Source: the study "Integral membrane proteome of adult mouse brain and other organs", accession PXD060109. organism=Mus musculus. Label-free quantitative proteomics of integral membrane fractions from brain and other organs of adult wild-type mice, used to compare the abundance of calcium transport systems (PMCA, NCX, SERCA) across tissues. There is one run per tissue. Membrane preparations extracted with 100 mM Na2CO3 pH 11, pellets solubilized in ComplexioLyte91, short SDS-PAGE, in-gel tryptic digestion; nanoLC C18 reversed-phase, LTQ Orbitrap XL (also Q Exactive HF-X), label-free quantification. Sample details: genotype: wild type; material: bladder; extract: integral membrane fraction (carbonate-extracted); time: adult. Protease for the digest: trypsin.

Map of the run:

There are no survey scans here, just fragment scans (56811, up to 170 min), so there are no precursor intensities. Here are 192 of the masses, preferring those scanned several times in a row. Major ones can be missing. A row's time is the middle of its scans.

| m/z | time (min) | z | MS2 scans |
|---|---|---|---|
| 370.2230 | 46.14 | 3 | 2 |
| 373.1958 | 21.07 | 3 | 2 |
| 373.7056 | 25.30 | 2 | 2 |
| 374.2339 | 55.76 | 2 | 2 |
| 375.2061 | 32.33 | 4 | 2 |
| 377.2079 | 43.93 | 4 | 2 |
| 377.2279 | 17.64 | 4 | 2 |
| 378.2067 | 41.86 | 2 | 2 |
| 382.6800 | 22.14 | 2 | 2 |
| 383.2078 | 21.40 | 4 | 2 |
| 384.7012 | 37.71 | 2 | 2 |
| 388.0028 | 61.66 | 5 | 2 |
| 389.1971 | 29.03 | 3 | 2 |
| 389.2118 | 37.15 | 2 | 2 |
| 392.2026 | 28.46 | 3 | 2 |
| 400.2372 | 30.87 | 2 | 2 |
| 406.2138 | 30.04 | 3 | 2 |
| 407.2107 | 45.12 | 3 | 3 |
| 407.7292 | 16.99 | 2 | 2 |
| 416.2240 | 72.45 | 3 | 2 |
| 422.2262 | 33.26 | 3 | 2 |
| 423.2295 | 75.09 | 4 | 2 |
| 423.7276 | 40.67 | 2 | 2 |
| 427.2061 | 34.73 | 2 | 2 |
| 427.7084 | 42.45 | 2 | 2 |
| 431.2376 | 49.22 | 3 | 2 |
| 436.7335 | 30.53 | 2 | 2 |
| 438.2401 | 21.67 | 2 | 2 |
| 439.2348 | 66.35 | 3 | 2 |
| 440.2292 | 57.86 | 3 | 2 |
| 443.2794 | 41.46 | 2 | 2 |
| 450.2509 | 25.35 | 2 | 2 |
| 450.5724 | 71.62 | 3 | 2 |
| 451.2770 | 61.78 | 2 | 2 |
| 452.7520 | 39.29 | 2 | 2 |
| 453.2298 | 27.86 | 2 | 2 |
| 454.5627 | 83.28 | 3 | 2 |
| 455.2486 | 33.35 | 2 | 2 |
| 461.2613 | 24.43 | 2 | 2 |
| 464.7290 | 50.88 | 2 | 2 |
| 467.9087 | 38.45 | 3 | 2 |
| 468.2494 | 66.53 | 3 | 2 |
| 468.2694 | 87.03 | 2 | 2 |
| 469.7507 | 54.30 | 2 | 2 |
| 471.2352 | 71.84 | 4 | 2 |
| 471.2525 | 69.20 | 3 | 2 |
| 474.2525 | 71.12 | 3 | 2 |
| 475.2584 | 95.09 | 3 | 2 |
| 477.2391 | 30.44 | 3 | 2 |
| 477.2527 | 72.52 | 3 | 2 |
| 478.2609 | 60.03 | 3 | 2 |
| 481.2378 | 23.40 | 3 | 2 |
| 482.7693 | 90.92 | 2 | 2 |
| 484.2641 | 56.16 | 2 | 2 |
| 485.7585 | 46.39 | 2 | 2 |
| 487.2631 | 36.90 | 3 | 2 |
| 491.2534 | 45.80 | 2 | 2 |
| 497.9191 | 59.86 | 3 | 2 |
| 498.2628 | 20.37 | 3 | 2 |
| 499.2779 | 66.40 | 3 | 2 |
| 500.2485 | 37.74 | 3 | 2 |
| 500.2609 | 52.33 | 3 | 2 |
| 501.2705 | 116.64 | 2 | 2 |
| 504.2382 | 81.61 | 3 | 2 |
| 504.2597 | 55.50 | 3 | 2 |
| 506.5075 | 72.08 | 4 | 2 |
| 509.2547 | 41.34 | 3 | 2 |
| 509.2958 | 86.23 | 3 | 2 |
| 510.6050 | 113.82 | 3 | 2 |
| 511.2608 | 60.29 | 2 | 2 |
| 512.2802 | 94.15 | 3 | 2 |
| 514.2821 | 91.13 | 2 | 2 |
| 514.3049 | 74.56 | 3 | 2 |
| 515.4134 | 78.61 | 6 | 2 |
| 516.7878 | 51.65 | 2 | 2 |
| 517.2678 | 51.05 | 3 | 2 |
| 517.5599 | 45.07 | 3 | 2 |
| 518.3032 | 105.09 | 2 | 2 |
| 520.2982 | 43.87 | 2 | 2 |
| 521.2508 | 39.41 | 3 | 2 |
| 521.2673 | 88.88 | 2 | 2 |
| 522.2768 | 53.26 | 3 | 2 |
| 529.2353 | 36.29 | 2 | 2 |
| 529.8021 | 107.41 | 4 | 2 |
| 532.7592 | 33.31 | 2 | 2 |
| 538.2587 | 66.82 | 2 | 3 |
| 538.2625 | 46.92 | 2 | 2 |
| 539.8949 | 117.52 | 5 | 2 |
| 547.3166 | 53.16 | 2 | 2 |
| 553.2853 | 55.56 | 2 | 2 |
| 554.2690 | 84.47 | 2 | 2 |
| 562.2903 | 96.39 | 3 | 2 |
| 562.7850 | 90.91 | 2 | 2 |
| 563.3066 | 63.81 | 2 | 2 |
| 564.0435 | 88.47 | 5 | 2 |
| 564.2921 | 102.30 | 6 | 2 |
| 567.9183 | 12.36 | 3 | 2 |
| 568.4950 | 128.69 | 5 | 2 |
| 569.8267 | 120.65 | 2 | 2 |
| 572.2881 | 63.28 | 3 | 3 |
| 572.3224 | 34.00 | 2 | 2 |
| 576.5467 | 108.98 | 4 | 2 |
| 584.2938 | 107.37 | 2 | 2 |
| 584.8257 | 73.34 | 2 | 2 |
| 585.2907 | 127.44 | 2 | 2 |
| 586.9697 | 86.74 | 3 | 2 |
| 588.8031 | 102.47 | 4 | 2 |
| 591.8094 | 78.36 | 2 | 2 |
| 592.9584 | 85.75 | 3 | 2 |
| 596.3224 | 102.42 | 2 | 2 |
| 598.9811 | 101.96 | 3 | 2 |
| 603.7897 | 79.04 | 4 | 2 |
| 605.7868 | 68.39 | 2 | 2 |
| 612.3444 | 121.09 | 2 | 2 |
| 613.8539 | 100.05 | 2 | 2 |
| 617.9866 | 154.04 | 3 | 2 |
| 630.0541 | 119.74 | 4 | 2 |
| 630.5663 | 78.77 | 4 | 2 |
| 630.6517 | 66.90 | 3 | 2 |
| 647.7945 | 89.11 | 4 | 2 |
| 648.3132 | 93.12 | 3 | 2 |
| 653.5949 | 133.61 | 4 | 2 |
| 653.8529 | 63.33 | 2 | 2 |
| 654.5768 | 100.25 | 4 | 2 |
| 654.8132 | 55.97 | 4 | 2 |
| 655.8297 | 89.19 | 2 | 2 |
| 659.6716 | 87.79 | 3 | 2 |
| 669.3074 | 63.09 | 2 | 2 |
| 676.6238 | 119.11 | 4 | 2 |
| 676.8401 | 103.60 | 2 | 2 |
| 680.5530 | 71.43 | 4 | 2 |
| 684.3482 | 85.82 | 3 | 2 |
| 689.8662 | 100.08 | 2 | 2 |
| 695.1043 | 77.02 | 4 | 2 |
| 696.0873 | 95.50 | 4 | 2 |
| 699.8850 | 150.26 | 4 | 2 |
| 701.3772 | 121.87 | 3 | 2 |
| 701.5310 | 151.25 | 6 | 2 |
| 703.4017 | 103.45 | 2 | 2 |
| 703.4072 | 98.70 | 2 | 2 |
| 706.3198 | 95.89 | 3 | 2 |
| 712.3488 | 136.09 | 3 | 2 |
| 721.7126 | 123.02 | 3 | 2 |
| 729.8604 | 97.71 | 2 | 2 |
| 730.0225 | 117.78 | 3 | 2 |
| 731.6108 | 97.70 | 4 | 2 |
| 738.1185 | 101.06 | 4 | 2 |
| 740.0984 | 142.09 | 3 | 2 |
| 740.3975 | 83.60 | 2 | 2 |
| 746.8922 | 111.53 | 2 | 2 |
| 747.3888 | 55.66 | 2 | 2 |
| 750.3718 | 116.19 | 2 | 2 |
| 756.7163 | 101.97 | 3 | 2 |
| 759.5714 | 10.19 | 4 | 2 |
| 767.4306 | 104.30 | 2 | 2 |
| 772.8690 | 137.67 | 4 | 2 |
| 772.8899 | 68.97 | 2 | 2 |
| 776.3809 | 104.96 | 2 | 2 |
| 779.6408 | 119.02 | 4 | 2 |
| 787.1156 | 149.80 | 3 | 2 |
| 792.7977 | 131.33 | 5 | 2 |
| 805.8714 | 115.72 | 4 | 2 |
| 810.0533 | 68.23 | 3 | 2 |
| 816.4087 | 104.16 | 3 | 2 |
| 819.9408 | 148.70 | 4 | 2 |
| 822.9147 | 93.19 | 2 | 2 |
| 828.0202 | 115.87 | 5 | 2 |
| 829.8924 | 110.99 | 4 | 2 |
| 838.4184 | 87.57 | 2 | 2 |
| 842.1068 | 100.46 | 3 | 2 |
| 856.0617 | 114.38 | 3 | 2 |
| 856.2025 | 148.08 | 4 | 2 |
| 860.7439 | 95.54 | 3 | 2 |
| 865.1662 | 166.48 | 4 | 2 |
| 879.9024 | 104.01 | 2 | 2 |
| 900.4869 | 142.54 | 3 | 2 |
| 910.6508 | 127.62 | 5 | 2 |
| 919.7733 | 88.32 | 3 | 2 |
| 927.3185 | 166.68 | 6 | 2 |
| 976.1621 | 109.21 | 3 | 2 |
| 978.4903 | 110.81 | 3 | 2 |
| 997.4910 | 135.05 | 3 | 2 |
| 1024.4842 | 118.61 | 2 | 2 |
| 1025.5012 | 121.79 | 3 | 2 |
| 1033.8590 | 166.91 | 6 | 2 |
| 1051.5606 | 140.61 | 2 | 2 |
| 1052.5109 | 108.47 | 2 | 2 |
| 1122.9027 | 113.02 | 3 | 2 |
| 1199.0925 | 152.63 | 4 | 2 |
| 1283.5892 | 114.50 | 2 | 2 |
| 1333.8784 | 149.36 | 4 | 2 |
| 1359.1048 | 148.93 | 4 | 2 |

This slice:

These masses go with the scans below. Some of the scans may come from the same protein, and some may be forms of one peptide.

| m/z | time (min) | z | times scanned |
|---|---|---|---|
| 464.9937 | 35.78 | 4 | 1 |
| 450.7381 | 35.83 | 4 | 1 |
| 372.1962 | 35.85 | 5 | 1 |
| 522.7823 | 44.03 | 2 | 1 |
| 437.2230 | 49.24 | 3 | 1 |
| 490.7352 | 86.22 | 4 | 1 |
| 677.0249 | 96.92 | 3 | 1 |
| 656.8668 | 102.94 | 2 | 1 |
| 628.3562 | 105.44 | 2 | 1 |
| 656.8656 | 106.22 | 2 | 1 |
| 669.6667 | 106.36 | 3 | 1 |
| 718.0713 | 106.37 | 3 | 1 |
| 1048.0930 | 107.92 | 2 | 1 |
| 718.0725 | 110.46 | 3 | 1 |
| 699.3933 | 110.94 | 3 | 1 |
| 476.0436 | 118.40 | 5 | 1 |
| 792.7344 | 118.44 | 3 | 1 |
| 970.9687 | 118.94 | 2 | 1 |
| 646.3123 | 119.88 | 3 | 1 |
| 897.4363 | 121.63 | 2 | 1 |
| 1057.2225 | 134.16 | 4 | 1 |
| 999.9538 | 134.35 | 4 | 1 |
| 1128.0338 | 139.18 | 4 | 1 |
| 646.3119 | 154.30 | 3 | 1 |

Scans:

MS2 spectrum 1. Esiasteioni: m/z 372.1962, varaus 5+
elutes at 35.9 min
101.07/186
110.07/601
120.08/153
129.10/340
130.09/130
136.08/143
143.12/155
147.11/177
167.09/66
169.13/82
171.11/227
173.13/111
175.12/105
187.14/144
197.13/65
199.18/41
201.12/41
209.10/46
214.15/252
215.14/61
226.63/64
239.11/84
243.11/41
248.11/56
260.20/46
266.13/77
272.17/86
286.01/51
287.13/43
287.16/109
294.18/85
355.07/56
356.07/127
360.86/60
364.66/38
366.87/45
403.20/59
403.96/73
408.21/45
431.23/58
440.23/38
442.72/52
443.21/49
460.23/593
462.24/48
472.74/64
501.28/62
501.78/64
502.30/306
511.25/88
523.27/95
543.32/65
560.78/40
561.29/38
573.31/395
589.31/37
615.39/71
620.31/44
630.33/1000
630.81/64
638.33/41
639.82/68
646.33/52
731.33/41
Putative IDs:
1. VGAHTLGTVHTHSAH[Carbamidomethyl]FK, doubtful
2. VGAHTLGTVHTH[Carbamidomethyl]SAHFK, doubtful
The doubt is over which residue is modified.
Protein: Amine oxidase [copper-containing] 3 (Aoc3, O70423), if the peptide is right
Explained peaks, taking the likeliest candidate: 147.11 -> y1 | 294.18 -> y2 | 646.33 -> y5 | 442.72 -> y7^2 | 511.25 -> y8^2 | 560.78 -> y9^2 | 639.82 -> y11^2 | 130.09 -> y1-17 | 630.81 -> y11-18^2 | 129.10 -> a2 | 266.13 -> int. GAH | 110.07 -> imm H | 120.08 -> imm F

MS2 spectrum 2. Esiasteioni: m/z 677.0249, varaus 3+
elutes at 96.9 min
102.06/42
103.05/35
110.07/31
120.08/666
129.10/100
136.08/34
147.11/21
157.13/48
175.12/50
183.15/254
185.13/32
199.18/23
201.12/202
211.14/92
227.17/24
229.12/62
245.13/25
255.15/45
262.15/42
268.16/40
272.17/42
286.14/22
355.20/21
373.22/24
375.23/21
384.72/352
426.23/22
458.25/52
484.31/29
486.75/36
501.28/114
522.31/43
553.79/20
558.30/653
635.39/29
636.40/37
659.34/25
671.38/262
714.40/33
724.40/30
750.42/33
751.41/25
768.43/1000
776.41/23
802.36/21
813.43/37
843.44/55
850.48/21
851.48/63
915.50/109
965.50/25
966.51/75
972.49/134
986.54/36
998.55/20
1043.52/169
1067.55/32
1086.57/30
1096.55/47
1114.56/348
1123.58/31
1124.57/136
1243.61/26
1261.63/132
Putative IDs:
1. KLLETEEEAAFPLGGATPR, confident
Protein: Amine oxidase [copper-containing] 3 (Aoc3, O70423)
Explained peaks: 175.12 -> y1 | 272.17 -> y2 | 373.22 -> y3 | 501.28 -> y5 | 558.30 -> y6 | 671.38 -> y7 | 768.43 -> y8 | 384.72 -> y8^2 | 915.50 -> y9 | 458.25 -> y9^2 | 986.54 -> y10 | 484.31 -> b4 | 714.40 -> b6 | 843.44 -> b7 | 972.49 -> b8 | 486.75 -> b8^2 | 1043.52 -> b9 | 1114.56 -> b10 | 1261.63 -> b11 | 255.15 -> y2-17 | 750.42 -> y8-18 | 751.41 -> y8-17 | 1096.55 -> b10-18 | 1243.61 -> b11-18 | 1086.57 -> a10 | 183.15 -> int. PL-28 | 199.18 -> int. LL-28 | 211.14 -> int. PL | 227.17 -> int. LL | 245.13 -> int. FP | 268.16 -> int. PLG | 102.06 -> imm E | 120.08 -> imm F

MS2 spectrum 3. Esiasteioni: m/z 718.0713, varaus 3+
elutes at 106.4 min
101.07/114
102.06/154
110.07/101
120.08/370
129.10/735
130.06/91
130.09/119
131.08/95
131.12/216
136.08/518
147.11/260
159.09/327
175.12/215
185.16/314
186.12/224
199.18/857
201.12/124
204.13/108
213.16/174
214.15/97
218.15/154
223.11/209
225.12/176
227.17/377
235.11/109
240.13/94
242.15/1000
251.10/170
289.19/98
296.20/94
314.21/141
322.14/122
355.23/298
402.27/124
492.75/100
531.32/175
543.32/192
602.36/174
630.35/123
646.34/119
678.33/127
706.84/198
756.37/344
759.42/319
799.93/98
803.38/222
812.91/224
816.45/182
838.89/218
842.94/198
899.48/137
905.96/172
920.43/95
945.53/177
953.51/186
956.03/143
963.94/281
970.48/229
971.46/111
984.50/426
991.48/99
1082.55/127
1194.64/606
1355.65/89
Putative IDs:
1. IQILSFAGKPLPQESPIE[Carbamidomethyl]K, doubtful
Protein: Amine oxidase [copper-containing] 3 (Aoc3, O70423), if the peptide is right
Explained peaks: 147.11 -> y1 | 543.32 -> y4 | 630.35 -> y5 | 984.50 -> y8 | 492.75 -> y8^2 | 1194.64 -> y10 | 842.94 -> y15^2 | 899.48 -> y16^2 | 956.03 -> y17^2 | 242.15 -> b2 | 355.23 -> b3 | 129.10 -> y1-18 | 130.09 -> y1-17 | 225.12 -> b2-17 | 214.15 -> a2 | 296.20 -> int. ILS-18 | 314.21 -> int. ILS | 101.07 -> imm Q | 102.06 -> imm E | 120.08 -> imm F

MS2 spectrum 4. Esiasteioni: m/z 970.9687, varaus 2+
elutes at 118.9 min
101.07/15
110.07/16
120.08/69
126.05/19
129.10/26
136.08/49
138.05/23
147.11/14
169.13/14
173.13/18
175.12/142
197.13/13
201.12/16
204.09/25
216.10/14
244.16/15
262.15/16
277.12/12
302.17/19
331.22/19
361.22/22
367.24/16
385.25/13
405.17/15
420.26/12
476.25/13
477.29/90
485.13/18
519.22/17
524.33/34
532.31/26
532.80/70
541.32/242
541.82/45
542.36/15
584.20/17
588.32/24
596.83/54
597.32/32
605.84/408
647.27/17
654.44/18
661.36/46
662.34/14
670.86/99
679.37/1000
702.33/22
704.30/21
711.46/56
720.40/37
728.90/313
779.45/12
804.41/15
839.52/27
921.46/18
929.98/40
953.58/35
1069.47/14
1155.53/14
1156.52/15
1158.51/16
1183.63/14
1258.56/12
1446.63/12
Putative IDs:
1. DAFC[Trioxidation]VFEQNQGLPLRR, fairly confident
Protein: Amine oxidase [copper-containing] 3 (Aoc3, O70423)
Explained peaks: 175.12 -> y1 | 331.22 -> y2 | 654.44 -> y5 | 711.46 -> y6 | 839.52 -> y7 | 477.29 -> y8^2 | 541.32 -> y9^2 | 605.84 -> y10^2 | 679.37 -> y11^2 | 728.90 -> y12^2 | 804.41 -> y13^2 | 485.13 -> b4 | 584.20 -> b5 | 524.33 -> y4-17 | 532.80 -> y9-17^2 | 596.83 -> y10-18^2 | 597.32 -> y10-17^2 | 670.86 -> y11-17^2 | 720.40 -> y12-17^2 | 277.12 -> int. FE | 367.24 -> int. PLR | 519.22 -> int. FEQN | 101.07 -> imm Q | 120.08 -> imm F

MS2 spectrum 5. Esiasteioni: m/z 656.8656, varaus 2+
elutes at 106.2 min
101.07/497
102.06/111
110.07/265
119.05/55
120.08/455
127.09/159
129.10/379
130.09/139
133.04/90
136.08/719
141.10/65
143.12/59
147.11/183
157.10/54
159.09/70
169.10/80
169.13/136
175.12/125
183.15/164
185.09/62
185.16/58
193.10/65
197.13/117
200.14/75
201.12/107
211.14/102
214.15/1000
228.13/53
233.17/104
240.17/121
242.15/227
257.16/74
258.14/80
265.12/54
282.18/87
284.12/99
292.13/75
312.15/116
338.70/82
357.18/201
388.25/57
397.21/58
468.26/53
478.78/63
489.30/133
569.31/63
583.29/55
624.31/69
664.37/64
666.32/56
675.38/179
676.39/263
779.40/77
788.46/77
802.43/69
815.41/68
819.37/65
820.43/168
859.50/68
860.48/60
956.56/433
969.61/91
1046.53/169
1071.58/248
Putative IDs:
1. [Carbamidomethyl]-ALDPALWTIQK, leaning
Protein: Amine oxidase [copper-containing] 3 (Aoc3, O70423), if the peptide is right
Explained peaks: 147.11 -> y1 | 388.25 -> y3 | 489.30 -> y4 | 675.38 -> y5 | 788.46 -> y6 | 859.50 -> y7 | 956.56 -> y8 | 478.78 -> y8^2 | 1071.58 -> y9 | 242.15 -> b2 | 357.18 -> b3 | 129.10 -> y1-18 | 130.09 -> y1-17 | 257.16 -> y2-18 | 258.14 -> y2-17 | 101.07 -> a1 | 214.15 -> a2 | 282.18 -> int. PAL | 284.12 -> int. DPA | 397.21 -> int. LDPA | 569.31 -> int. PALWT | 159.09 -> imm W

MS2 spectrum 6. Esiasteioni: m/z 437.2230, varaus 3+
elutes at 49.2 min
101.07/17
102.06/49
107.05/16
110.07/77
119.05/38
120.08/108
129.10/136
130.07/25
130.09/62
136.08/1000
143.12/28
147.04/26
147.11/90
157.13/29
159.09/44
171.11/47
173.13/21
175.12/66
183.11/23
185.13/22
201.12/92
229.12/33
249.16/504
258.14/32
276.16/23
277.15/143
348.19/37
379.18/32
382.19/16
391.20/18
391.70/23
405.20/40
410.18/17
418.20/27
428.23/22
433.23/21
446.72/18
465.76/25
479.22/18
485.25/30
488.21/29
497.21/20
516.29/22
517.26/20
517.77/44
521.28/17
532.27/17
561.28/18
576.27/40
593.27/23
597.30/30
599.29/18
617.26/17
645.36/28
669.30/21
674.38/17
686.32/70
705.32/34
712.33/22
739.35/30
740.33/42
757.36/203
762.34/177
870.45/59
Putative IDs:
1. YLYLASNHSNK, confident
Protein: Amine oxidase [copper-containing] 3 (Aoc3, O70423)
Explained peaks: 147.11 -> y1 | 348.19 -> y3 | 485.25 -> y4 | 599.29 -> y5 | 686.32 -> y6 | 757.36 -> y7 | 379.18 -> y7^2 | 870.45 -> y8 | 517.26 -> y9^2 | 277.15 -> b2 | 129.10 -> y1-18 | 130.09 -> y1-17 | 669.30 -> y6-17 | 739.35 -> y7-18 | 740.33 -> y7-17 | 249.16 -> a2 | 157.13 -> int. LA-28 | 185.13 -> int. LA | 410.18 -> int. ASNH | 110.07 -> imm H | 136.08 -> imm Y

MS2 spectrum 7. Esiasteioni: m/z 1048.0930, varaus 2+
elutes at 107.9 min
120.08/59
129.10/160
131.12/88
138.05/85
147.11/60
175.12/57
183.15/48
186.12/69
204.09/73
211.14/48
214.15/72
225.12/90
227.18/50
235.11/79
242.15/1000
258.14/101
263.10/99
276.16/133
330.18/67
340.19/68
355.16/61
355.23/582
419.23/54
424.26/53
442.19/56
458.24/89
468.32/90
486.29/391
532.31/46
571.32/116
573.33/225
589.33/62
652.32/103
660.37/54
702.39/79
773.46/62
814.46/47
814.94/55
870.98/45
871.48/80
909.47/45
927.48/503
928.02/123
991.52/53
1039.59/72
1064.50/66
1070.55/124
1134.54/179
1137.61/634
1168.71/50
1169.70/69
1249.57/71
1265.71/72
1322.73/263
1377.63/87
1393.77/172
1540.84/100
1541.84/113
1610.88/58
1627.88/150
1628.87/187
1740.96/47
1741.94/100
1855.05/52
Putative IDs:
1. IQILSFAGKPLPQESPIEK, confident
Protein: Amine oxidase [copper-containing] 3 (Aoc3, O70423)
Explained peaks: 147.11 -> y1 | 276.16 -> y2 | 486.29 -> y4 | 573.33 -> y5 | 927.48 -> y8 | 1137.61 -> y10 | 1265.71 -> y11 | 1322.73 -> y12 | 1393.77 -> y13 | 1540.84 -> y14 | 1627.88 -> y15 | 1740.96 -> y16 | 870.98 -> y16^2 | 242.15 -> b2 | 355.23 -> b3 | 468.32 -> b4 | 773.46 -> b7 | 1168.71 -> b11 | 129.10 -> y1-18 | 258.14 -> y2-18 | 909.47 -> y8-18 | 225.12 -> b2-17 | 214.15 -> a2 | 1039.59 -> precursor-17^2 | 183.15 -> int. PL-28 | 186.12 -> int. GK | 211.14 -> int. PL | 227.18 -> int. IL | 235.11 -> int. SF | 340.19 -> int. PIE | 355.16 -> int. PQE | 419.23 -> int. LSFA | 442.19 -> int. PQES | 120.08 -> imm F | 871.48 -> y16^2 13C | 1541.84 -> y14 13C | 1628.87 -> y15 13C

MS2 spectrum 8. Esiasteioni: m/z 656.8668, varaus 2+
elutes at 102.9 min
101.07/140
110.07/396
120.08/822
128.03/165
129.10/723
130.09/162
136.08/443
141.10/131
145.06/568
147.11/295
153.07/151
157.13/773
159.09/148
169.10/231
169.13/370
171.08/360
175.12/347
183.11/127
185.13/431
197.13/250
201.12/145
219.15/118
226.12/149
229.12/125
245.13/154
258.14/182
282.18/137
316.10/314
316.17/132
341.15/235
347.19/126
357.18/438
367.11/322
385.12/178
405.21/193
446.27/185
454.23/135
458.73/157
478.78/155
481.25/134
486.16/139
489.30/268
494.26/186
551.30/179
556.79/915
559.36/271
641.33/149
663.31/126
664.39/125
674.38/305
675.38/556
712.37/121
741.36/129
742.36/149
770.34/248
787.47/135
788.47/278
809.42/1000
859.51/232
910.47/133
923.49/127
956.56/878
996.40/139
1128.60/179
Putative IDs:
1. ALD[Carbamidomethyl]PALWTIQK, fairly confident
Protein: Amine oxidase [copper-containing] 3 (Aoc3, O70423)
Explained peaks: 147.11 -> y1 | 489.30 -> y4 | 675.38 -> y5 | 788.47 -> y6 | 859.51 -> y7 | 956.56 -> y8 | 478.78 -> y8^2 | 1128.60 -> y9 | 185.13 -> b2 | 357.18 -> b3 | 454.23 -> b4 | 129.10 -> y1-18 | 130.09 -> y1-17 | 258.14 -> y2-17 | 157.13 -> a2 | 282.18 -> int. PAL | 341.15 -> int. D[Carbamidomethyl]PA | 101.07 -> imm Q | 159.09 -> imm W

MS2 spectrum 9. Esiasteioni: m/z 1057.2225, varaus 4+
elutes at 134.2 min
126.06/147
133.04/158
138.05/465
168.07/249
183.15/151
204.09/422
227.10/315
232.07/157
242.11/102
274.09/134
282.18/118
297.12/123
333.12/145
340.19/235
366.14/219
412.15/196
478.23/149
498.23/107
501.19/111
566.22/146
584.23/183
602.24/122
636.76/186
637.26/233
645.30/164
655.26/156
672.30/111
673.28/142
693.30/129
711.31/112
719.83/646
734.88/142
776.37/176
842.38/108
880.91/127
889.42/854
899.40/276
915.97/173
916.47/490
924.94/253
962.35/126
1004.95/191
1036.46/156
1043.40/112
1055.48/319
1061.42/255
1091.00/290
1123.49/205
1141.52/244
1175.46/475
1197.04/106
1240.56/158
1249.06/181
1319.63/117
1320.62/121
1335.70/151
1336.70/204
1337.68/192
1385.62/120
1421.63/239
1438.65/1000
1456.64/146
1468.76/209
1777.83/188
Putative IDs:
1. EGQDATAC[Carbamidomethyl]EVNPLAC[Carbamidomethyl]LSQTATC[Carbamidomethyl]APEIPAFSHGGFAYRDN, confident
Protein: Amine oxidase [copper-containing] 3 (Aoc3, O70423)
Explained peaks: 842.38 -> y7 | 899.40 -> y8 | 1036.46 -> y9 | 1123.49 -> y10 | 1438.65 -> y13 | 719.83 -> y13^2 | 776.37 -> y14^2 | 1777.83 -> y16 | 889.42 -> y16^2 | 924.94 -> y17^2 | 1004.95 -> y18^2 | 1055.48 -> y19^2 | 1091.00 -> y20^2 | 1141.52 -> y21^2 | 1249.06 -> y23^2 | 602.24 -> b6 | 673.28 -> b7 | 962.35 -> b9 | 1061.42 -> b10 | 1175.46 -> b11 | 1456.64 -> b14 | 1421.63 -> y13-17 | 711.31 -> y13-17^2 | 880.91 -> y16-17^2 | 1197.04 -> y22-17^2 | 1240.56 -> y23-17^2 | 297.12 -> b3-18 | 412.15 -> b4-18 | 584.23 -> b6-18 | 227.10 -> int. PE | 232.07 -> int. AC[Carbamidomethyl] | 282.18 -> int. PLA | 333.12 -> int. TAC[Carbamidomethyl] | 340.19 -> int. PEI | 133.04 -> imm C(cam)

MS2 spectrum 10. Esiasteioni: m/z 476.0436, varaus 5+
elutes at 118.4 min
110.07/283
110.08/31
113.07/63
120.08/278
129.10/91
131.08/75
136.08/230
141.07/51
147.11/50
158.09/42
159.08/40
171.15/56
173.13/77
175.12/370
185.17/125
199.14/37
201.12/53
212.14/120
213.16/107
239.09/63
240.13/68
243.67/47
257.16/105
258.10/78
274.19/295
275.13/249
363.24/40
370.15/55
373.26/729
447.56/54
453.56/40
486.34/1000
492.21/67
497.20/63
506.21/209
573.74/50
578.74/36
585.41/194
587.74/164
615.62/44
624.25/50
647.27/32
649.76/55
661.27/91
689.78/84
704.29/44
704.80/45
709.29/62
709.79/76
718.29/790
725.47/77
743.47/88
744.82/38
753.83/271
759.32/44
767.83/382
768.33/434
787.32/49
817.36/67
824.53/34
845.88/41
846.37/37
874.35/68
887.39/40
Putative IDs:
1. HHSDFYSHYFGGVVGTVLVVR, confident
Protein: Amine oxidase [copper-containing] 3 (Aoc3, O70423)
Explained peaks: 175.12 -> y1 | 274.19 -> y2 | 373.26 -> y3 | 486.34 -> y4 | 243.67 -> y4^2 | 585.41 -> y5 | 743.47 -> y7 | 275.13 -> b2 | 239.09 -> b4^2 | 624.25 -> b5 | 787.32 -> b6 | 874.35 -> b7 | 506.21 -> b8^2 | 587.74 -> b9^2 | 661.27 -> b10^2 | 689.78 -> b11^2 | 718.29 -> b12^2 | 767.83 -> b13^2 | 817.36 -> b14^2 | 845.88 -> b15^2 | 158.09 -> y1-17 | 257.16 -> y2-17 | 363.24 -> y7-18^2 | 824.53 -> y8-18 | 497.20 -> b8-18^2 | 578.74 -> b9-18^2 | 709.29 -> b12-18^2 | 887.39 -> b16-18^2 | 759.32 -> a6 | 131.08 -> int. GT-28 | 141.07 -> int. GT-18 | 159.08 -> int. GT | 171.15 -> int. VV-28 | 173.13 -> int. TV-28 | 185.17 -> int. VL-28 | 199.14 -> int. VV | 201.12 -> int. TV | 213.16 -> int. VL | 110.07 -> imm H | 120.08 -> imm F | 136.08 -> imm Y | 709.79 -> b12-18^2 13C | 768.33 -> b13^2 13C

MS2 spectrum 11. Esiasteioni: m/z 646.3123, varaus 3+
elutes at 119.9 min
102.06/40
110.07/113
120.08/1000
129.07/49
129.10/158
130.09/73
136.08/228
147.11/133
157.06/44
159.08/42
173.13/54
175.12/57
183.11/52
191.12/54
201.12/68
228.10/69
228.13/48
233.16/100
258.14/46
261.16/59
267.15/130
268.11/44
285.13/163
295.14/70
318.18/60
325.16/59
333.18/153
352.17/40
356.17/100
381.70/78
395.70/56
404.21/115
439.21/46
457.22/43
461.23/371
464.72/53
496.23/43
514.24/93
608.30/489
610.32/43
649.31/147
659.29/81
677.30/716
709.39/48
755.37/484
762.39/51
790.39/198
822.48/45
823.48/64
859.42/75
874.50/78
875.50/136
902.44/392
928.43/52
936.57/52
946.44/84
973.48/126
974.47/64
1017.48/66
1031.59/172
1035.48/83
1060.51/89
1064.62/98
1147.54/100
Putative IDs:
1. FHATGYISSAFFFGAGEK, confident
Protein: Amine oxidase [copper-containing] 3 (Aoc3, O70423)
Explained peaks: 147.11 -> y1 | 333.18 -> y3 | 404.21 -> y4 | 461.23 -> y5 | 608.30 -> y6 | 755.37 -> y7 | 902.44 -> y8 | 973.48 -> y9 | 1060.51 -> y10 | 1147.54 -> y11 | 285.13 -> b2 | 356.17 -> b3 | 457.22 -> b4 | 514.24 -> b5 | 677.30 -> b6 | 790.39 -> b7 | 395.70 -> b7^2 | 439.21 -> b8^2 | 1035.48 -> b10 | 129.10 -> y1-18 | 130.09 -> y1-17 | 258.14 -> y2-18 | 496.23 -> b5-18 | 659.29 -> b6-18 | 859.42 -> b8-18 | 946.44 -> b9-18 | 1017.48 -> b10-18 | 649.31 -> a6 | 762.39 -> a7 | 129.07 -> int. GA | 159.08 -> int. TG | 173.13 -> int. IS-28 | 183.11 -> int. IS-18 | 201.12 -> int. IS | 267.15 -> int. FF-28 | 295.14 -> int. FF | 352.17 -> int. FFG | 102.06 -> imm E | 110.07 -> imm H | 120.08 -> imm F | 136.08 -> imm Y

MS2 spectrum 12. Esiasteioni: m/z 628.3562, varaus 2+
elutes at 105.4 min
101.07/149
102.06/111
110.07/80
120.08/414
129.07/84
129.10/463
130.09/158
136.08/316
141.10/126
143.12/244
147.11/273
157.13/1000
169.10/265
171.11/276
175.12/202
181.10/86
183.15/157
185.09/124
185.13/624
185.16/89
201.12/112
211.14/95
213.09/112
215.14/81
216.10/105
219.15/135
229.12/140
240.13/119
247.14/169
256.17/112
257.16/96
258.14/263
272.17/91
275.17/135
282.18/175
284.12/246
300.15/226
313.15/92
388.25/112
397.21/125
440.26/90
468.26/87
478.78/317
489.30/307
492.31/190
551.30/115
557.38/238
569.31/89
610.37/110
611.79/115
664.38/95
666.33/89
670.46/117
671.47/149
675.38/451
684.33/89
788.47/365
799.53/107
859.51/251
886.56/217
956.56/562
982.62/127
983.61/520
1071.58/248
Relative to scan 8, the neutral mass is about 57.02 Da lighter. Recurring here: scan 8's b2, y1, y4, y5, y6, y7, y8 and y8^2. Moved by the same mass: that scan's b3 to 300.15, b4 to 397.21, y9 to 1071.58.
Putative IDs:
1. ALDPALWTIQK, confident
Protein: Amine oxidase [copper-containing] 3 (Aoc3, O70423)
Explained peaks: 147.11 -> y1 | 275.17 -> y2 | 388.25 -> y3 | 489.30 -> y4 | 675.38 -> y5 | 788.47 -> y6 | 859.51 -> y7 | 956.56 -> y8 | 478.78 -> y8^2 | 1071.58 -> y9 | 185.13 -> b2 | 300.15 -> b3 | 397.21 -> b4 | 129.10 -> y1-18 | 130.09 -> y1-17 | 257.16 -> y2-18 | 258.14 -> y2-17 | 157.13 -> a2 | 141.10 -> int. PA-28 | 169.10 -> int. PA | 185.09 -> int. DP-28 | 201.12 -> int. LD-28 | 213.09 -> int. DP | 215.14 -> int. TI | 229.12 -> int. LD | 282.18 -> int. PAL | 284.12 -> int. DPA | 468.26 -> int. PALW | 569.31 -> int. PALWT | 101.07 -> imm Q

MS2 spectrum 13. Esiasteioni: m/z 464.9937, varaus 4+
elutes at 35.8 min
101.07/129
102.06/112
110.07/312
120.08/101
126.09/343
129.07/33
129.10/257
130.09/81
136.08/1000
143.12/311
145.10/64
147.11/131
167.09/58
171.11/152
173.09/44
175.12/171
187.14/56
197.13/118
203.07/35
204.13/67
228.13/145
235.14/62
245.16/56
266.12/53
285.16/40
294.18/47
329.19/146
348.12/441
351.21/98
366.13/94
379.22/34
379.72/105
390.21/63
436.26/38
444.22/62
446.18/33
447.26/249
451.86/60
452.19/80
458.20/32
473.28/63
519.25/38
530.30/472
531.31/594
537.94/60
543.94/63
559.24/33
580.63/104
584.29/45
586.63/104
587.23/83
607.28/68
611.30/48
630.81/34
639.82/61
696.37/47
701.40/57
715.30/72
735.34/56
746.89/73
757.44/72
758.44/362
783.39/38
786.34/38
Putative IDs:
1. VGAHTLGTVHTH[Carbamidomethyl]SAHFK, doubtful
2. VGAHTLGTVHTHSAH[Carbamidomethyl]FK, doubtful
The doubt is over which residue is modified.
Protein: Amine oxidase [copper-containing] 3 (Aoc3, O70423), if the peptide is right
Explained peaks, taking the likeliest candidate: 147.11 -> y1 | 294.18 -> y2 | 783.39 -> y6 | 611.30 -> y10^2 | 639.82 -> y11^2 | 696.37 -> y12^2 | 746.89 -> y13^2 | 543.94 -> y14^3 | 586.63 -> y16^3 | 228.13 -> b3 | 130.09 -> y1-17 | 630.81 -> y11-18^2 | 129.10 -> a2 | 110.07 -> imm H | 120.08 -> imm F

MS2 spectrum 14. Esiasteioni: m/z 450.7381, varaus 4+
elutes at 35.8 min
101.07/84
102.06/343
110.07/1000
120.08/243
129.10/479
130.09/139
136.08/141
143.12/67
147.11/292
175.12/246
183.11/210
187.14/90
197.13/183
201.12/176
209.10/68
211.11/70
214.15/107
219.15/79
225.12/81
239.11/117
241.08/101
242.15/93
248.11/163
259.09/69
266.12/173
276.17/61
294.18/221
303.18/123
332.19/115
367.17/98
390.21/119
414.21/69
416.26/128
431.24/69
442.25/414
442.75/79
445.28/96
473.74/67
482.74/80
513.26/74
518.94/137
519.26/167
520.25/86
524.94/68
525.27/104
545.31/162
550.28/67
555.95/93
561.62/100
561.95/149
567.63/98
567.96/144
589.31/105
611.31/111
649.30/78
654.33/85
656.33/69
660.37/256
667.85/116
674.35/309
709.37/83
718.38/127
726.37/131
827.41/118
Putative IDs:
1. VGAHTLGTVHTHSAHFK, confident
Protein: Amine oxidase [copper-containing] 3 (Aoc3, O70423)
Explained peaks: 147.11 -> y1 | 294.18 -> y2 | 431.24 -> y3 | 589.31 -> y5 | 726.37 -> y6 | 827.41 -> y7 | 414.21 -> y7^2 | 482.74 -> y8^2 | 611.31 -> y11^2 | 667.85 -> y12^2 | 718.38 -> y13^2 | 524.94 -> y14^3 | 567.63 -> y16^3 | 130.09 -> y1-17 | 276.17 -> y2-18 | 473.74 -> y8-18^2 | 709.37 -> y13-18^2 | 129.10 -> a2 | 266.12 -> int. GAH | 367.17 -> int. GAHT | 110.07 -> imm H | 120.08 -> imm F | 525.27 -> y14^3 13C | 567.96 -> y16^3 13C

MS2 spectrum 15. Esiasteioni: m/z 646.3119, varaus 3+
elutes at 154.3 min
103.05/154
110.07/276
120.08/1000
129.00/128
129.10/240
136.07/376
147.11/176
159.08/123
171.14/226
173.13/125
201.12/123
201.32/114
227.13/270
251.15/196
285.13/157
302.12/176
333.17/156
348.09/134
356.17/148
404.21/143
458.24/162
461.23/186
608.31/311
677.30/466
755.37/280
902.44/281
Same precursor as scan 11, but 34 min later. Recurring here: scan 11's b6, y1, y3, y4, y5, y6, y7 and y8.
Putative IDs:
1. FHATGYISSAFFFGAGEK, confident
Protein: Amine oxidase [copper-containing] 3 (Aoc3, O70423)
Explained peaks: 147.11 -> y1 | 333.17 -> y3 | 404.21 -> y4 | 461.23 -> y5 | 608.31 -> y6 | 755.37 -> y7 | 902.44 -> y8 | 285.13 -> b2 | 356.17 -> b3 | 677.30 -> b6 | 129.10 -> y1-18 | 159.08 -> int. TG | 173.13 -> int. IS-28 | 201.12 -> int. IS | 110.07 -> imm H | 120.08 -> imm F | 136.07 -> imm Y

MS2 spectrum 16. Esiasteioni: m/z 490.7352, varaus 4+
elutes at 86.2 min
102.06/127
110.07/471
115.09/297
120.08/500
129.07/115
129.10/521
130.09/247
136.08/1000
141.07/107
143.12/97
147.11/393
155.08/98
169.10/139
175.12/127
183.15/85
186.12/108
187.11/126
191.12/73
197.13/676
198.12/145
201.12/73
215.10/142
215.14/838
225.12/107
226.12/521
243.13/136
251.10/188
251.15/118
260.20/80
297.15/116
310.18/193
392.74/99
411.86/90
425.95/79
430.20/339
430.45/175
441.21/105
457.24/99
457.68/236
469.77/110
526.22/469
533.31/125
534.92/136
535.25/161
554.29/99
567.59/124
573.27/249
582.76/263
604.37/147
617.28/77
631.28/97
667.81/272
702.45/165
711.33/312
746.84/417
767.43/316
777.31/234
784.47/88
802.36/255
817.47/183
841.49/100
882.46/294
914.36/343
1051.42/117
Putative IDs:
1. ELPQASGLLHHC[Carbamidomethyl]C[Carbamidomethyl]FYK, confident
Protein: Amine oxidase [copper-containing] 3 (Aoc3, O70423)
Explained peaks: 147.11 -> y1 | 310.18 -> y2 | 457.24 -> y3 | 617.28 -> y4 | 777.31 -> y5 | 914.36 -> y6 | 457.68 -> y6^2 | 1051.42 -> y7 | 526.22 -> y7^2 | 582.76 -> y8^2 | 667.81 -> y10^2 | 711.33 -> y11^2 | 746.84 -> y12^2 | 573.27 -> y14^3 | 430.20 -> y14^4 | 243.13 -> b2 | 129.10 -> y1-18 | 130.09 -> y1-17 | 802.36 -> y13-17^2 | 225.12 -> b2-18 | 102.06 -> a1 | 215.14 -> a2 | 198.12 -> int. PQ-28 | 226.12 -> int. PQ | 251.15 -> int. LH | 297.15 -> int. PQA | 441.21 -> int. PQASG | 554.29 -> int. PQASGL | 110.07 -> imm H | 120.08 -> imm F | 136.08 -> imm Y | 430.45 -> y14^4 13C

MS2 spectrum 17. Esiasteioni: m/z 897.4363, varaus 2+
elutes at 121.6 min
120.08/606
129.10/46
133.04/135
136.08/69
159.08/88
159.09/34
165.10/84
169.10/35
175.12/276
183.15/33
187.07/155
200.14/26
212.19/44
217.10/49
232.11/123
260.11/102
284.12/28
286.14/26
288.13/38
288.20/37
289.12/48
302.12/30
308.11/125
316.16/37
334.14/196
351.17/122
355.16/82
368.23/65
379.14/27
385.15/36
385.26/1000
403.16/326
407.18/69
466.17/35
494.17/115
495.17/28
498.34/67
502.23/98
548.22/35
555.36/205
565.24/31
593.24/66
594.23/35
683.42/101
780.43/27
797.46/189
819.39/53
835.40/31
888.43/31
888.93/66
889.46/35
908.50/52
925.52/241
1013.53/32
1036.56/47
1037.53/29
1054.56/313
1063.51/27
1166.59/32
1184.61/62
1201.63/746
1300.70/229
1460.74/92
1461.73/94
Putative IDs:
1. DAFC[Carbamidomethyl]VFEQNQGLPLR, confident
Protein: Amine oxidase [copper-containing] 3 (Aoc3, O70423)
Explained peaks: 175.12 -> y1 | 288.20 -> y2 | 385.26 -> y3 | 498.34 -> y4 | 555.36 -> y5 | 683.42 -> y6 | 797.46 -> y7 | 925.52 -> y8 | 1054.56 -> y9 | 1201.63 -> y10 | 1300.70 -> y11 | 1460.74 -> y12 | 187.07 -> b2 | 334.14 -> b3 | 494.17 -> b4 | 593.24 -> b5 | 368.23 -> y3-17 | 780.43 -> y7-17 | 908.50 -> y8-17 | 1036.56 -> y9-18 | 1037.53 -> y9-17 | 1184.61 -> y10-17 | 159.08 -> a2 | 466.17 -> a4 | 565.24 -> a5 | 888.43 -> precursor-18^2 | 232.11 -> int. C[Carbamidomethyl]V-28 | 260.11 -> int. C[Carbamidomethyl]V | 308.11 -> int. FC[Carbamidomethyl] | 379.14 -> int. AFC[Carbamidomethyl] | 407.18 -> int. FC[Carbamidomethyl]V | 120.08 -> imm F | 133.04 -> imm C(cam) | 1461.73 -> y12 13C

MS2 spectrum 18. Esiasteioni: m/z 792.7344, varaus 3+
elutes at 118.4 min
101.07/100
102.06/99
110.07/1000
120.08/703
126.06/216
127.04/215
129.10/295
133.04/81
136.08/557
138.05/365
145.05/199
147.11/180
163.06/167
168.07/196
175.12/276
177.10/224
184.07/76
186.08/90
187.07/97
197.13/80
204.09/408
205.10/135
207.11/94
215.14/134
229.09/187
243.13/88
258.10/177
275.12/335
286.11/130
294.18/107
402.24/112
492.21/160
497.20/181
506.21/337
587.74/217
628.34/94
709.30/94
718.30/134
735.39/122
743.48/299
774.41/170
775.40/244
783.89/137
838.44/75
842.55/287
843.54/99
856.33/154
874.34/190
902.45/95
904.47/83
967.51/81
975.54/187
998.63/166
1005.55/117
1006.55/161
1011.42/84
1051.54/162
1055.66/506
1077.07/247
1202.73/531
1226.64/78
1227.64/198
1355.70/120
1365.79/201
Same neutral mass as scan 10, at another charge and at about the same time. Recurring here: scan 10's b2, b7, b8^2, b9^2, b12^2, y1 and y7.
Putative IDs:
1. HHSDFYSHYFGGVVGTVLVVR, confident
Protein: Amine oxidase [copper-containing] 3 (Aoc3, O70423)
Explained peaks: 175.12 -> y1 | 743.48 -> y7 | 842.55 -> y8 | 998.63 -> y10 | 1055.66 -> y11 | 1202.73 -> y12 | 1365.79 -> y13 | 1051.54 -> y19^2 | 275.12 -> b2 | 874.34 -> b7 | 1011.42 -> b8 | 506.21 -> b8^2 | 587.74 -> b9^2 | 718.30 -> b12^2 | 856.33 -> b7-18 | 497.20 -> b8-18^2 | 709.30 -> b12-18^2 | 177.10 -> int. FG-28 | 205.10 -> int. FG | 110.07 -> imm H | 120.08 -> imm F | 136.08 -> imm Y

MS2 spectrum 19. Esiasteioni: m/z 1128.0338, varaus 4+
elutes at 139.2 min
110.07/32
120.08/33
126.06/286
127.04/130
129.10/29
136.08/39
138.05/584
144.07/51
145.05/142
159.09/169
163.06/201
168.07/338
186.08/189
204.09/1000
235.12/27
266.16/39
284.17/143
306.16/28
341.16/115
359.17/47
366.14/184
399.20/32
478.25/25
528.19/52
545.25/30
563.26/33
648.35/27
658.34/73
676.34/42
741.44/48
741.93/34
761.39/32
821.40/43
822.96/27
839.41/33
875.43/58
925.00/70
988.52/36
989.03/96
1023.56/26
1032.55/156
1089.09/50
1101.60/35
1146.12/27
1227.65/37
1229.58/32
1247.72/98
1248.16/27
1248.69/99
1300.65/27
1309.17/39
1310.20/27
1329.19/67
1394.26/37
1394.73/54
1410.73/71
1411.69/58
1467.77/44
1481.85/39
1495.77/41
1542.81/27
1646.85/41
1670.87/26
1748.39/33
Putative IDs:
1. ATWFGLYYN[Glycan:HexNAc2Hex5]LSGAGFYPHPIGLELLIDHK, fairly confident
Protein: Amine oxidase [copper-containing] 3 (Aoc3, O70423)
Explained peaks: 284.17 -> y2 | 399.20 -> y3 | 1247.72 -> y11 | 1481.85 -> y13 | 741.44 -> y13^2 | 822.96 -> y14^2 | 925.00 -> y16^2 | 989.03 -> y18^2 | 1032.55 -> y19^2 | 1089.09 -> y20^2 | 1146.12 -> y21^2 | 1227.65 -> y22^2 | 1309.17 -> y23^2 | 1467.77 -> y26^2 | 359.17 -> b3 | 563.26 -> b5 | 676.34 -> b6 | 839.41 -> b7 | 1229.58 -> b10 | 129.10 -> y1-18 | 266.16 -> y2-18 | 1023.56 -> y19-18^2 | 1300.65 -> y23-17^2 | 341.16 -> b3-18 | 545.25 -> b5-18 | 658.34 -> b6-18 | 821.40 -> b7-18 | 648.35 -> a6 | 138.05 -> oxonium HexNAc fragment | 144.07 -> oxonium HexNAc fragment | 168.07 -> oxonium HexNAc-2H2O | 186.08 -> oxonium HexNAc-H2O | 204.09 -> oxonium HexNAc | 366.14 -> oxonium HexHexNAc | 528.19 -> oxonium Hex2HexNAc | 1646.85 -> Y0^2 | 1748.39 -> Y1^2 | 235.12 -> int. PH | 110.07 -> imm H | 120.08 -> imm F | 136.08 -> imm Y | 159.09 -> imm W

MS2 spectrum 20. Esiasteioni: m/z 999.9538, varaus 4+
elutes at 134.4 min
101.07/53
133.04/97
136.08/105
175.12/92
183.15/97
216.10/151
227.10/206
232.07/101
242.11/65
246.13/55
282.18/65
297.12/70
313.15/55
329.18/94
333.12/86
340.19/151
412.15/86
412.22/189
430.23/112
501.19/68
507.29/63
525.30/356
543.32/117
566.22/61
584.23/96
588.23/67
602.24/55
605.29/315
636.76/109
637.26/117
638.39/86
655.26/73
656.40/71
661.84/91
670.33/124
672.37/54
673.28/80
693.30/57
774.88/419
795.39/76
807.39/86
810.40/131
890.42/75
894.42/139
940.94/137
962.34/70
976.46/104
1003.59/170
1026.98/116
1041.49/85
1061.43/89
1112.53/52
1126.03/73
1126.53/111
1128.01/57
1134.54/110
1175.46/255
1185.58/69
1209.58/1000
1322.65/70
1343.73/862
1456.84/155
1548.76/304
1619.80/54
Relative to scan 9, this peptide measures about 229.07 Da lighter. Recurring here: scan 9's b6, b7, b9, b10 and b11. Shifted by that mass, divided by the ion's charge: that scan's y8 to 670.33 (y6 here), y9 to 807.39 (y7 here), y10 to 894.42 (y8 here), y13 to 1209.58 (y11 here), y13^2 to 605.29 (y11^2 here).
Putative IDs:
1. EGQDATAC[Carbamidomethyl]EVNPLAC[Carbamidomethyl]LSQTATC[Carbamidomethyl]APEIPAFSHGGFAYR, confident
Protein: Amine oxidase [copper-containing] 3 (Aoc3, O70423)
Explained peaks: 175.12 -> y1 | 670.33 -> y6 | 807.39 -> y7 | 894.42 -> y8 | 1041.49 -> y9 | 1112.53 -> y10 | 1209.58 -> y11 | 605.29 -> y11^2 | 1322.65 -> y12 | 661.84 -> y12^2 | 1548.76 -> y14 | 774.88 -> y14^2 | 1619.80 -> y15 | 810.40 -> y15^2 | 890.42 -> y16^2 | 940.94 -> y17^2 | 976.46 -> y18^2 | 1026.98 -> y19^2 | 1134.54 -> y21^2 | 501.19 -> b5 | 602.24 -> b6 | 673.28 -> b7 | 962.34 -> b9 | 1061.43 -> b10 | 1175.46 -> b11 | 1126.03 -> y21-17^2 | 297.12 -> b3-18 | 412.15 -> b4-18 | 584.23 -> b6-18 | 655.26 -> b7-18 | 216.10 -> int. SQ | 227.10 -> int. PE | 232.07 -> int. AC[Carbamidomethyl] | 282.18 -> int. PLA | 329.18 -> int. LSQ | 333.12 -> int. TAC[Carbamidomethyl] | 340.19 -> int. PEI | 430.23 -> int. LSQT | 101.07 -> imm Q | 133.04 -> imm C(cam) | 136.08 -> imm Y | 1126.53 -> y21-17^2 13C

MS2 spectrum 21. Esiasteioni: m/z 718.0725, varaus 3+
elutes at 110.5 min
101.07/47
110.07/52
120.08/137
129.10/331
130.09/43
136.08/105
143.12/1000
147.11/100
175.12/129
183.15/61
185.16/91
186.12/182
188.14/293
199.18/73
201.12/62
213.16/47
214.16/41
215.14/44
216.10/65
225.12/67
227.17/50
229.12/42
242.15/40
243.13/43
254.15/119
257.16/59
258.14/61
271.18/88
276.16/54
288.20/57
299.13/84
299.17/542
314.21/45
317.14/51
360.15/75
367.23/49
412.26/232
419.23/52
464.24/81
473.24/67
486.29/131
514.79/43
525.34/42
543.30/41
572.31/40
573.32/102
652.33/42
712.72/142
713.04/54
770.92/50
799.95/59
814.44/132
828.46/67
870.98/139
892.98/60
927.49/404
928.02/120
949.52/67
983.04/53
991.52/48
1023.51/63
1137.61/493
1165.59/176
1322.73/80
Relative to scan 7, this peptide measures about 57.02 Da heavier. Recurring here: scan 7's y1, y2, y4, y5, y8, y10, y12 and y16^2. Shifted by that mass: that scan's b2 to 299.17, b3 to 412.26, b4 to 525.34.
Putative IDs:
1. [Carbamidomethyl]-IQILSFAGKPLPQESPIEK, leaning
Protein: Amine oxidase [copper-containing] 3 (Aoc3, O70423), if the peptide is right
Explained peaks: 147.11 -> y1 | 276.16 -> y2 | 486.29 -> y4 | 573.32 -> y5 | 927.49 -> y8 | 464.24 -> y8^2 | 1137.61 -> y10 | 1322.73 -> y12 | 770.92 -> y14^2 | 814.44 -> y15^2 | 870.98 -> y16^2 | 299.17 -> b2 | 412.26 -> b3 | 525.34 -> b4 | 129.10 -> y1-18 | 130.09 -> y1-17 | 258.14 -> y2-18 | 983.04 -> y18-17^2 | 143.12 -> a1 | 271.18 -> a2 | 186.12 -> int. GK | 199.18 -> int. IL-28 | 201.12 -> int. LS | 214.16 -> int. QI-28 | 215.14 -> int. IE-28 | 225.12 -> int. IE-18 | 227.17 -> int. IL | 242.15 -> int. QI | 243.13 -> int. IE | 257.16 -> int. AGK | 314.21 -> int. ILS | 419.23 -> int. LSFA | 652.33 -> int. PLPQES | 101.07 -> imm Q | 120.08 -> imm F

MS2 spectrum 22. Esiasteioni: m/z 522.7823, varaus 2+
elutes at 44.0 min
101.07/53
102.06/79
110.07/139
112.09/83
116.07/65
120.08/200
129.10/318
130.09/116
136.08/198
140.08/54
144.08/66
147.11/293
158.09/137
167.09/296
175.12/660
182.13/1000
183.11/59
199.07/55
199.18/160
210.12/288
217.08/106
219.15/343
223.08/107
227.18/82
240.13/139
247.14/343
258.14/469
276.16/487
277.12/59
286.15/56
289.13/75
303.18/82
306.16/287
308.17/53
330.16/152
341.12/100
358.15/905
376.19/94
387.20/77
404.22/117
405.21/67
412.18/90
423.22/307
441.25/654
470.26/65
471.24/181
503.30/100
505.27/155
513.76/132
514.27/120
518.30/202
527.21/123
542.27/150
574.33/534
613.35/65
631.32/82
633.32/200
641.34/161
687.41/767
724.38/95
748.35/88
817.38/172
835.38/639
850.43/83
Putative IDs:
1. YH[Carbamidomethyl]LAVTQR, fairly confident
Protein: Amine oxidase [copper-containing] 3 (Aoc3, O70423)
Explained peaks: 175.12 -> y1 | 303.18 -> y2 | 404.22 -> y3 | 503.30 -> y4 | 574.33 -> y5 | 687.41 -> y6 | 441.25 -> y7^2 | 358.15 -> b2 | 471.24 -> b3 | 542.27 -> b4 | 641.34 -> b5 | 158.09 -> y1-17 | 286.15 -> y2-17 | 387.20 -> y3-17 | 724.38 -> b6-18 | 330.16 -> a2 | 613.35 -> a5 | 514.27 -> precursor-17^2 | 101.07 -> imm Q | 110.07 -> imm H | 112.09 -> imm R-17 | 136.08 -> imm Y

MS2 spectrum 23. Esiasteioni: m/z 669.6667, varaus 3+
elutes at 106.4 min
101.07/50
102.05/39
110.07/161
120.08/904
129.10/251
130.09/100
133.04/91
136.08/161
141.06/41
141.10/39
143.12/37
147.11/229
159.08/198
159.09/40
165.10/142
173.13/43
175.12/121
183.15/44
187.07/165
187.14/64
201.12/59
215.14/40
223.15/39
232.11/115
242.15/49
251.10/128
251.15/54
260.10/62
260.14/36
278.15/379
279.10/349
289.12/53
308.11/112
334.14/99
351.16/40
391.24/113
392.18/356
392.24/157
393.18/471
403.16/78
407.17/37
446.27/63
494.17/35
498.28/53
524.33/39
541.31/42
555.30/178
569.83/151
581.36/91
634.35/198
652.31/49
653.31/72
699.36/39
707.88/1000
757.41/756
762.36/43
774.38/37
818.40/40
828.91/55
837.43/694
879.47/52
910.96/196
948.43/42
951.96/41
Putative IDs:
1. DAFC[Carbamidomethyl]VFE[Carbamidomethyl]QNQGLPLRR, doubtful
Protein: Amine oxidase [copper-containing] 3 (Aoc3, O70423), if the peptide is right
Explained peaks: 175.12 -> y1 | 541.31 -> y9^2 | 634.35 -> y10^2 | 707.88 -> y11^2 | 757.41 -> y12^2 | 837.43 -> y13^2 | 910.96 -> y14^2 | 187.07 -> b2 | 334.14 -> b3 | 494.17 -> b4 | 524.33 -> y4-17 | 828.91 -> y13-17^2 | 159.08 -> a2 | 232.11 -> int. C[Carbamidomethyl]V-28 | 260.10 -> int. C[Carbamidomethyl]V | 308.11 -> int. FC[Carbamidomethyl] | 407.17 -> int. FC[Carbamidomethyl]V | 101.07 -> imm Q | 120.08 -> imm F | 133.04 -> imm C(cam)

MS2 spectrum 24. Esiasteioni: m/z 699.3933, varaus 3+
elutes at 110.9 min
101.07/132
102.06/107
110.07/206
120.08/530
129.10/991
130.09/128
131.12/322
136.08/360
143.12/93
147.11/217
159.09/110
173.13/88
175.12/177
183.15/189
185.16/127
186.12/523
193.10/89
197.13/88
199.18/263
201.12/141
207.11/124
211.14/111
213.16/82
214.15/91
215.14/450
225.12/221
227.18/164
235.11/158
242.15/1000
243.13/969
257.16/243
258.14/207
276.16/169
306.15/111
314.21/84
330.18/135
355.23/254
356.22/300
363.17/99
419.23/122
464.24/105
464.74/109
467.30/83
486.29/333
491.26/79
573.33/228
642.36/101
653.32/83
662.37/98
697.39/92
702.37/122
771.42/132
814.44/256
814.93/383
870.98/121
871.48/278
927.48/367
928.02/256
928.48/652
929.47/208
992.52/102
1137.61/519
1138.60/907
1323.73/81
Against scan 7, the neutral mass is about 0.99 Da heavier. The peaks in common include that scan's b2, b3, y1, y2, y4 and y5. Shifted by that mass, divided by the ion's charge: scan 7's y8 to 928.48, y10 to 1138.60, y12 to 1323.73, y16^2 to 871.48.
Putative IDs:
1. IQILSFAGKPLPQ[Deamidated]ESPIEK, fairly confident
Protein: Amine oxidase [copper-containing] 3 (Aoc3, O70423)
Explained peaks: 147.11 -> y1 | 276.16 -> y2 | 486.29 -> y4 | 573.33 -> y5 | 702.37 -> y6 | 928.48 -> y8 | 464.74 -> y8^2 | 1138.60 -> y10 | 1323.73 -> y12 | 662.37 -> y12^2 | 771.42 -> y14^2 | 814.93 -> y15^2 | 871.48 -> y16^2 | 928.02 -> y17^2 | 242.15 -> b2 | 355.23 -> b3 | 129.10 -> y1-18 | 130.09 -> y1-17 | 258.14 -> y2-18 | 225.12 -> b2-17 | 214.15 -> a2 | 173.13 -> int. LS-28 | 183.15 -> int. PL-28 | 186.12 -> int. GK | 199.18 -> int. IL-28 | 201.12 -> int. LS | 207.11 -> int. SF-28 | 211.14 -> int. PL | 215.14 -> int. IE-28 | 227.18 -> int. IL | 235.11 -> int. SF | 243.13 -> int. IE | 257.16 -> int. AGK | 306.15 -> int. SFA | 314.21 -> int. ILS | 363.17 -> int. SFAG | 653.32 -> int. PLPQ[Deamidated]ES | 101.07 -> imm Q | 102.06 -> imm E | 120.08 -> imm F

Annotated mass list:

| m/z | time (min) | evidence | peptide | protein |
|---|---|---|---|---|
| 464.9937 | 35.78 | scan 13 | VGAHTLGTVHTH[Carbamidomethyl]SAHFK (only a guess) | Aoc3, if the peptide is right |
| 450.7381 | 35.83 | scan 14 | VGAHTLGTVHTHSAHFK | Aoc3 |
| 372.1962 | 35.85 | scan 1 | VGAHTLGTVHTHSAH[Carbamidomethyl]FK (only a guess) | Aoc3, if the peptide is right |
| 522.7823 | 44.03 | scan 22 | YH[Carbamidomethyl]LAVTQR | Aoc3 |
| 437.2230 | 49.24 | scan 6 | YLYLASNHSNK | Aoc3 |
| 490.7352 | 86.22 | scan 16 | ELPQASGLLHHC[Carbamidomethyl]C[Carbamidomethyl]FYK | Aoc3 |
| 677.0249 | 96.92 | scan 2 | KLLETEEEAAFPLGGATPR | Aoc3 |
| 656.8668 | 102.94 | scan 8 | ALD[Carbamidomethyl]PALWTIQK | Aoc3 |
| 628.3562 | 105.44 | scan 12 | ALDPALWTIQK | Aoc3 |
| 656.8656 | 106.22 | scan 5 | [Carbamidomethyl]-ALDPALWTIQK (uncertain) | Aoc3, if the peptide is right |
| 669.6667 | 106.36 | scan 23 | DAFC[Carbamidomethyl]VFE[Carbamidomethyl]QNQGLPLRR (only a guess) | Aoc3, if the peptide is right |
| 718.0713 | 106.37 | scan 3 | IQILSFAGKPLPQESPIE[Carbamidomethyl]K (only a guess) | Aoc3, if the peptide is right |
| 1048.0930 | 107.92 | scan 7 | IQILSFAGKPLPQESPIEK | Aoc3 |
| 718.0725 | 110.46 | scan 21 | [Carbamidomethyl]-IQILSFAGKPLPQESPIEK (uncertain) | Aoc3, if the peptide is right |
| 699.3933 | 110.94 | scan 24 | IQILSFAGKPLPQ[Deamidated]ESPIEK | Aoc3 |
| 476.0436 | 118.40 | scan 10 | HHSDFYSHYFGGVVGTVLVVR | Aoc3 |
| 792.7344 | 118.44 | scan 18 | HHSDFYSHYFGGVVGTVLVVR | Aoc3 |
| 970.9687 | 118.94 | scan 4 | DAFC[Trioxidation]VFEQNQGLPLRR | Aoc3 |
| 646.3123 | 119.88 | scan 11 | FHATGYISSAFFFGAGEK | Aoc3 |
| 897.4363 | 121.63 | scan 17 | DAFC[Carbamidomethyl]VFEQNQGLPLR | Aoc3 |
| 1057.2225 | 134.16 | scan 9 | EGQDATAC[Carbamidomethyl]EVNPLAC[Carbamidomethyl]LSQTATC[Carbamidomethyl]APEIPAFSHGGFAYRDN | Aoc3 |
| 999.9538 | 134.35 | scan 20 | EGQDATAC[Carbamidomethyl]EVNPLAC[Carbamidomethyl]LSQTATC[Carbamidomethyl]APEIPAFSHGGFAYR | Aoc3 |
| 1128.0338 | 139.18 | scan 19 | ATWFGLYYN[Glycan:HexNAc2Hex5]LSGAGFYPHPIGLELLIDHK | Aoc3 |
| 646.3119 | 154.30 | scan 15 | FHATGYISSAFFFGAGEK | Aoc3 |

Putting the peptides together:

- Scans 2, 4, 6, 7, 8, 9, 10, 11, 12, 14, 15, 16, 17, 18, 19, 20, 22 and 24: 14 peptides of Amine oxidase [copper-containing] 3 (Aoc3, O70423). These scans cover residues 187-202, 224-263, 427-463, 489-506, 511-527, 567-596, 605-623, 630-637 and 727-765 of its 765 residues. Scans 1, 3, 5, 13, 21 and 23 may belong here too.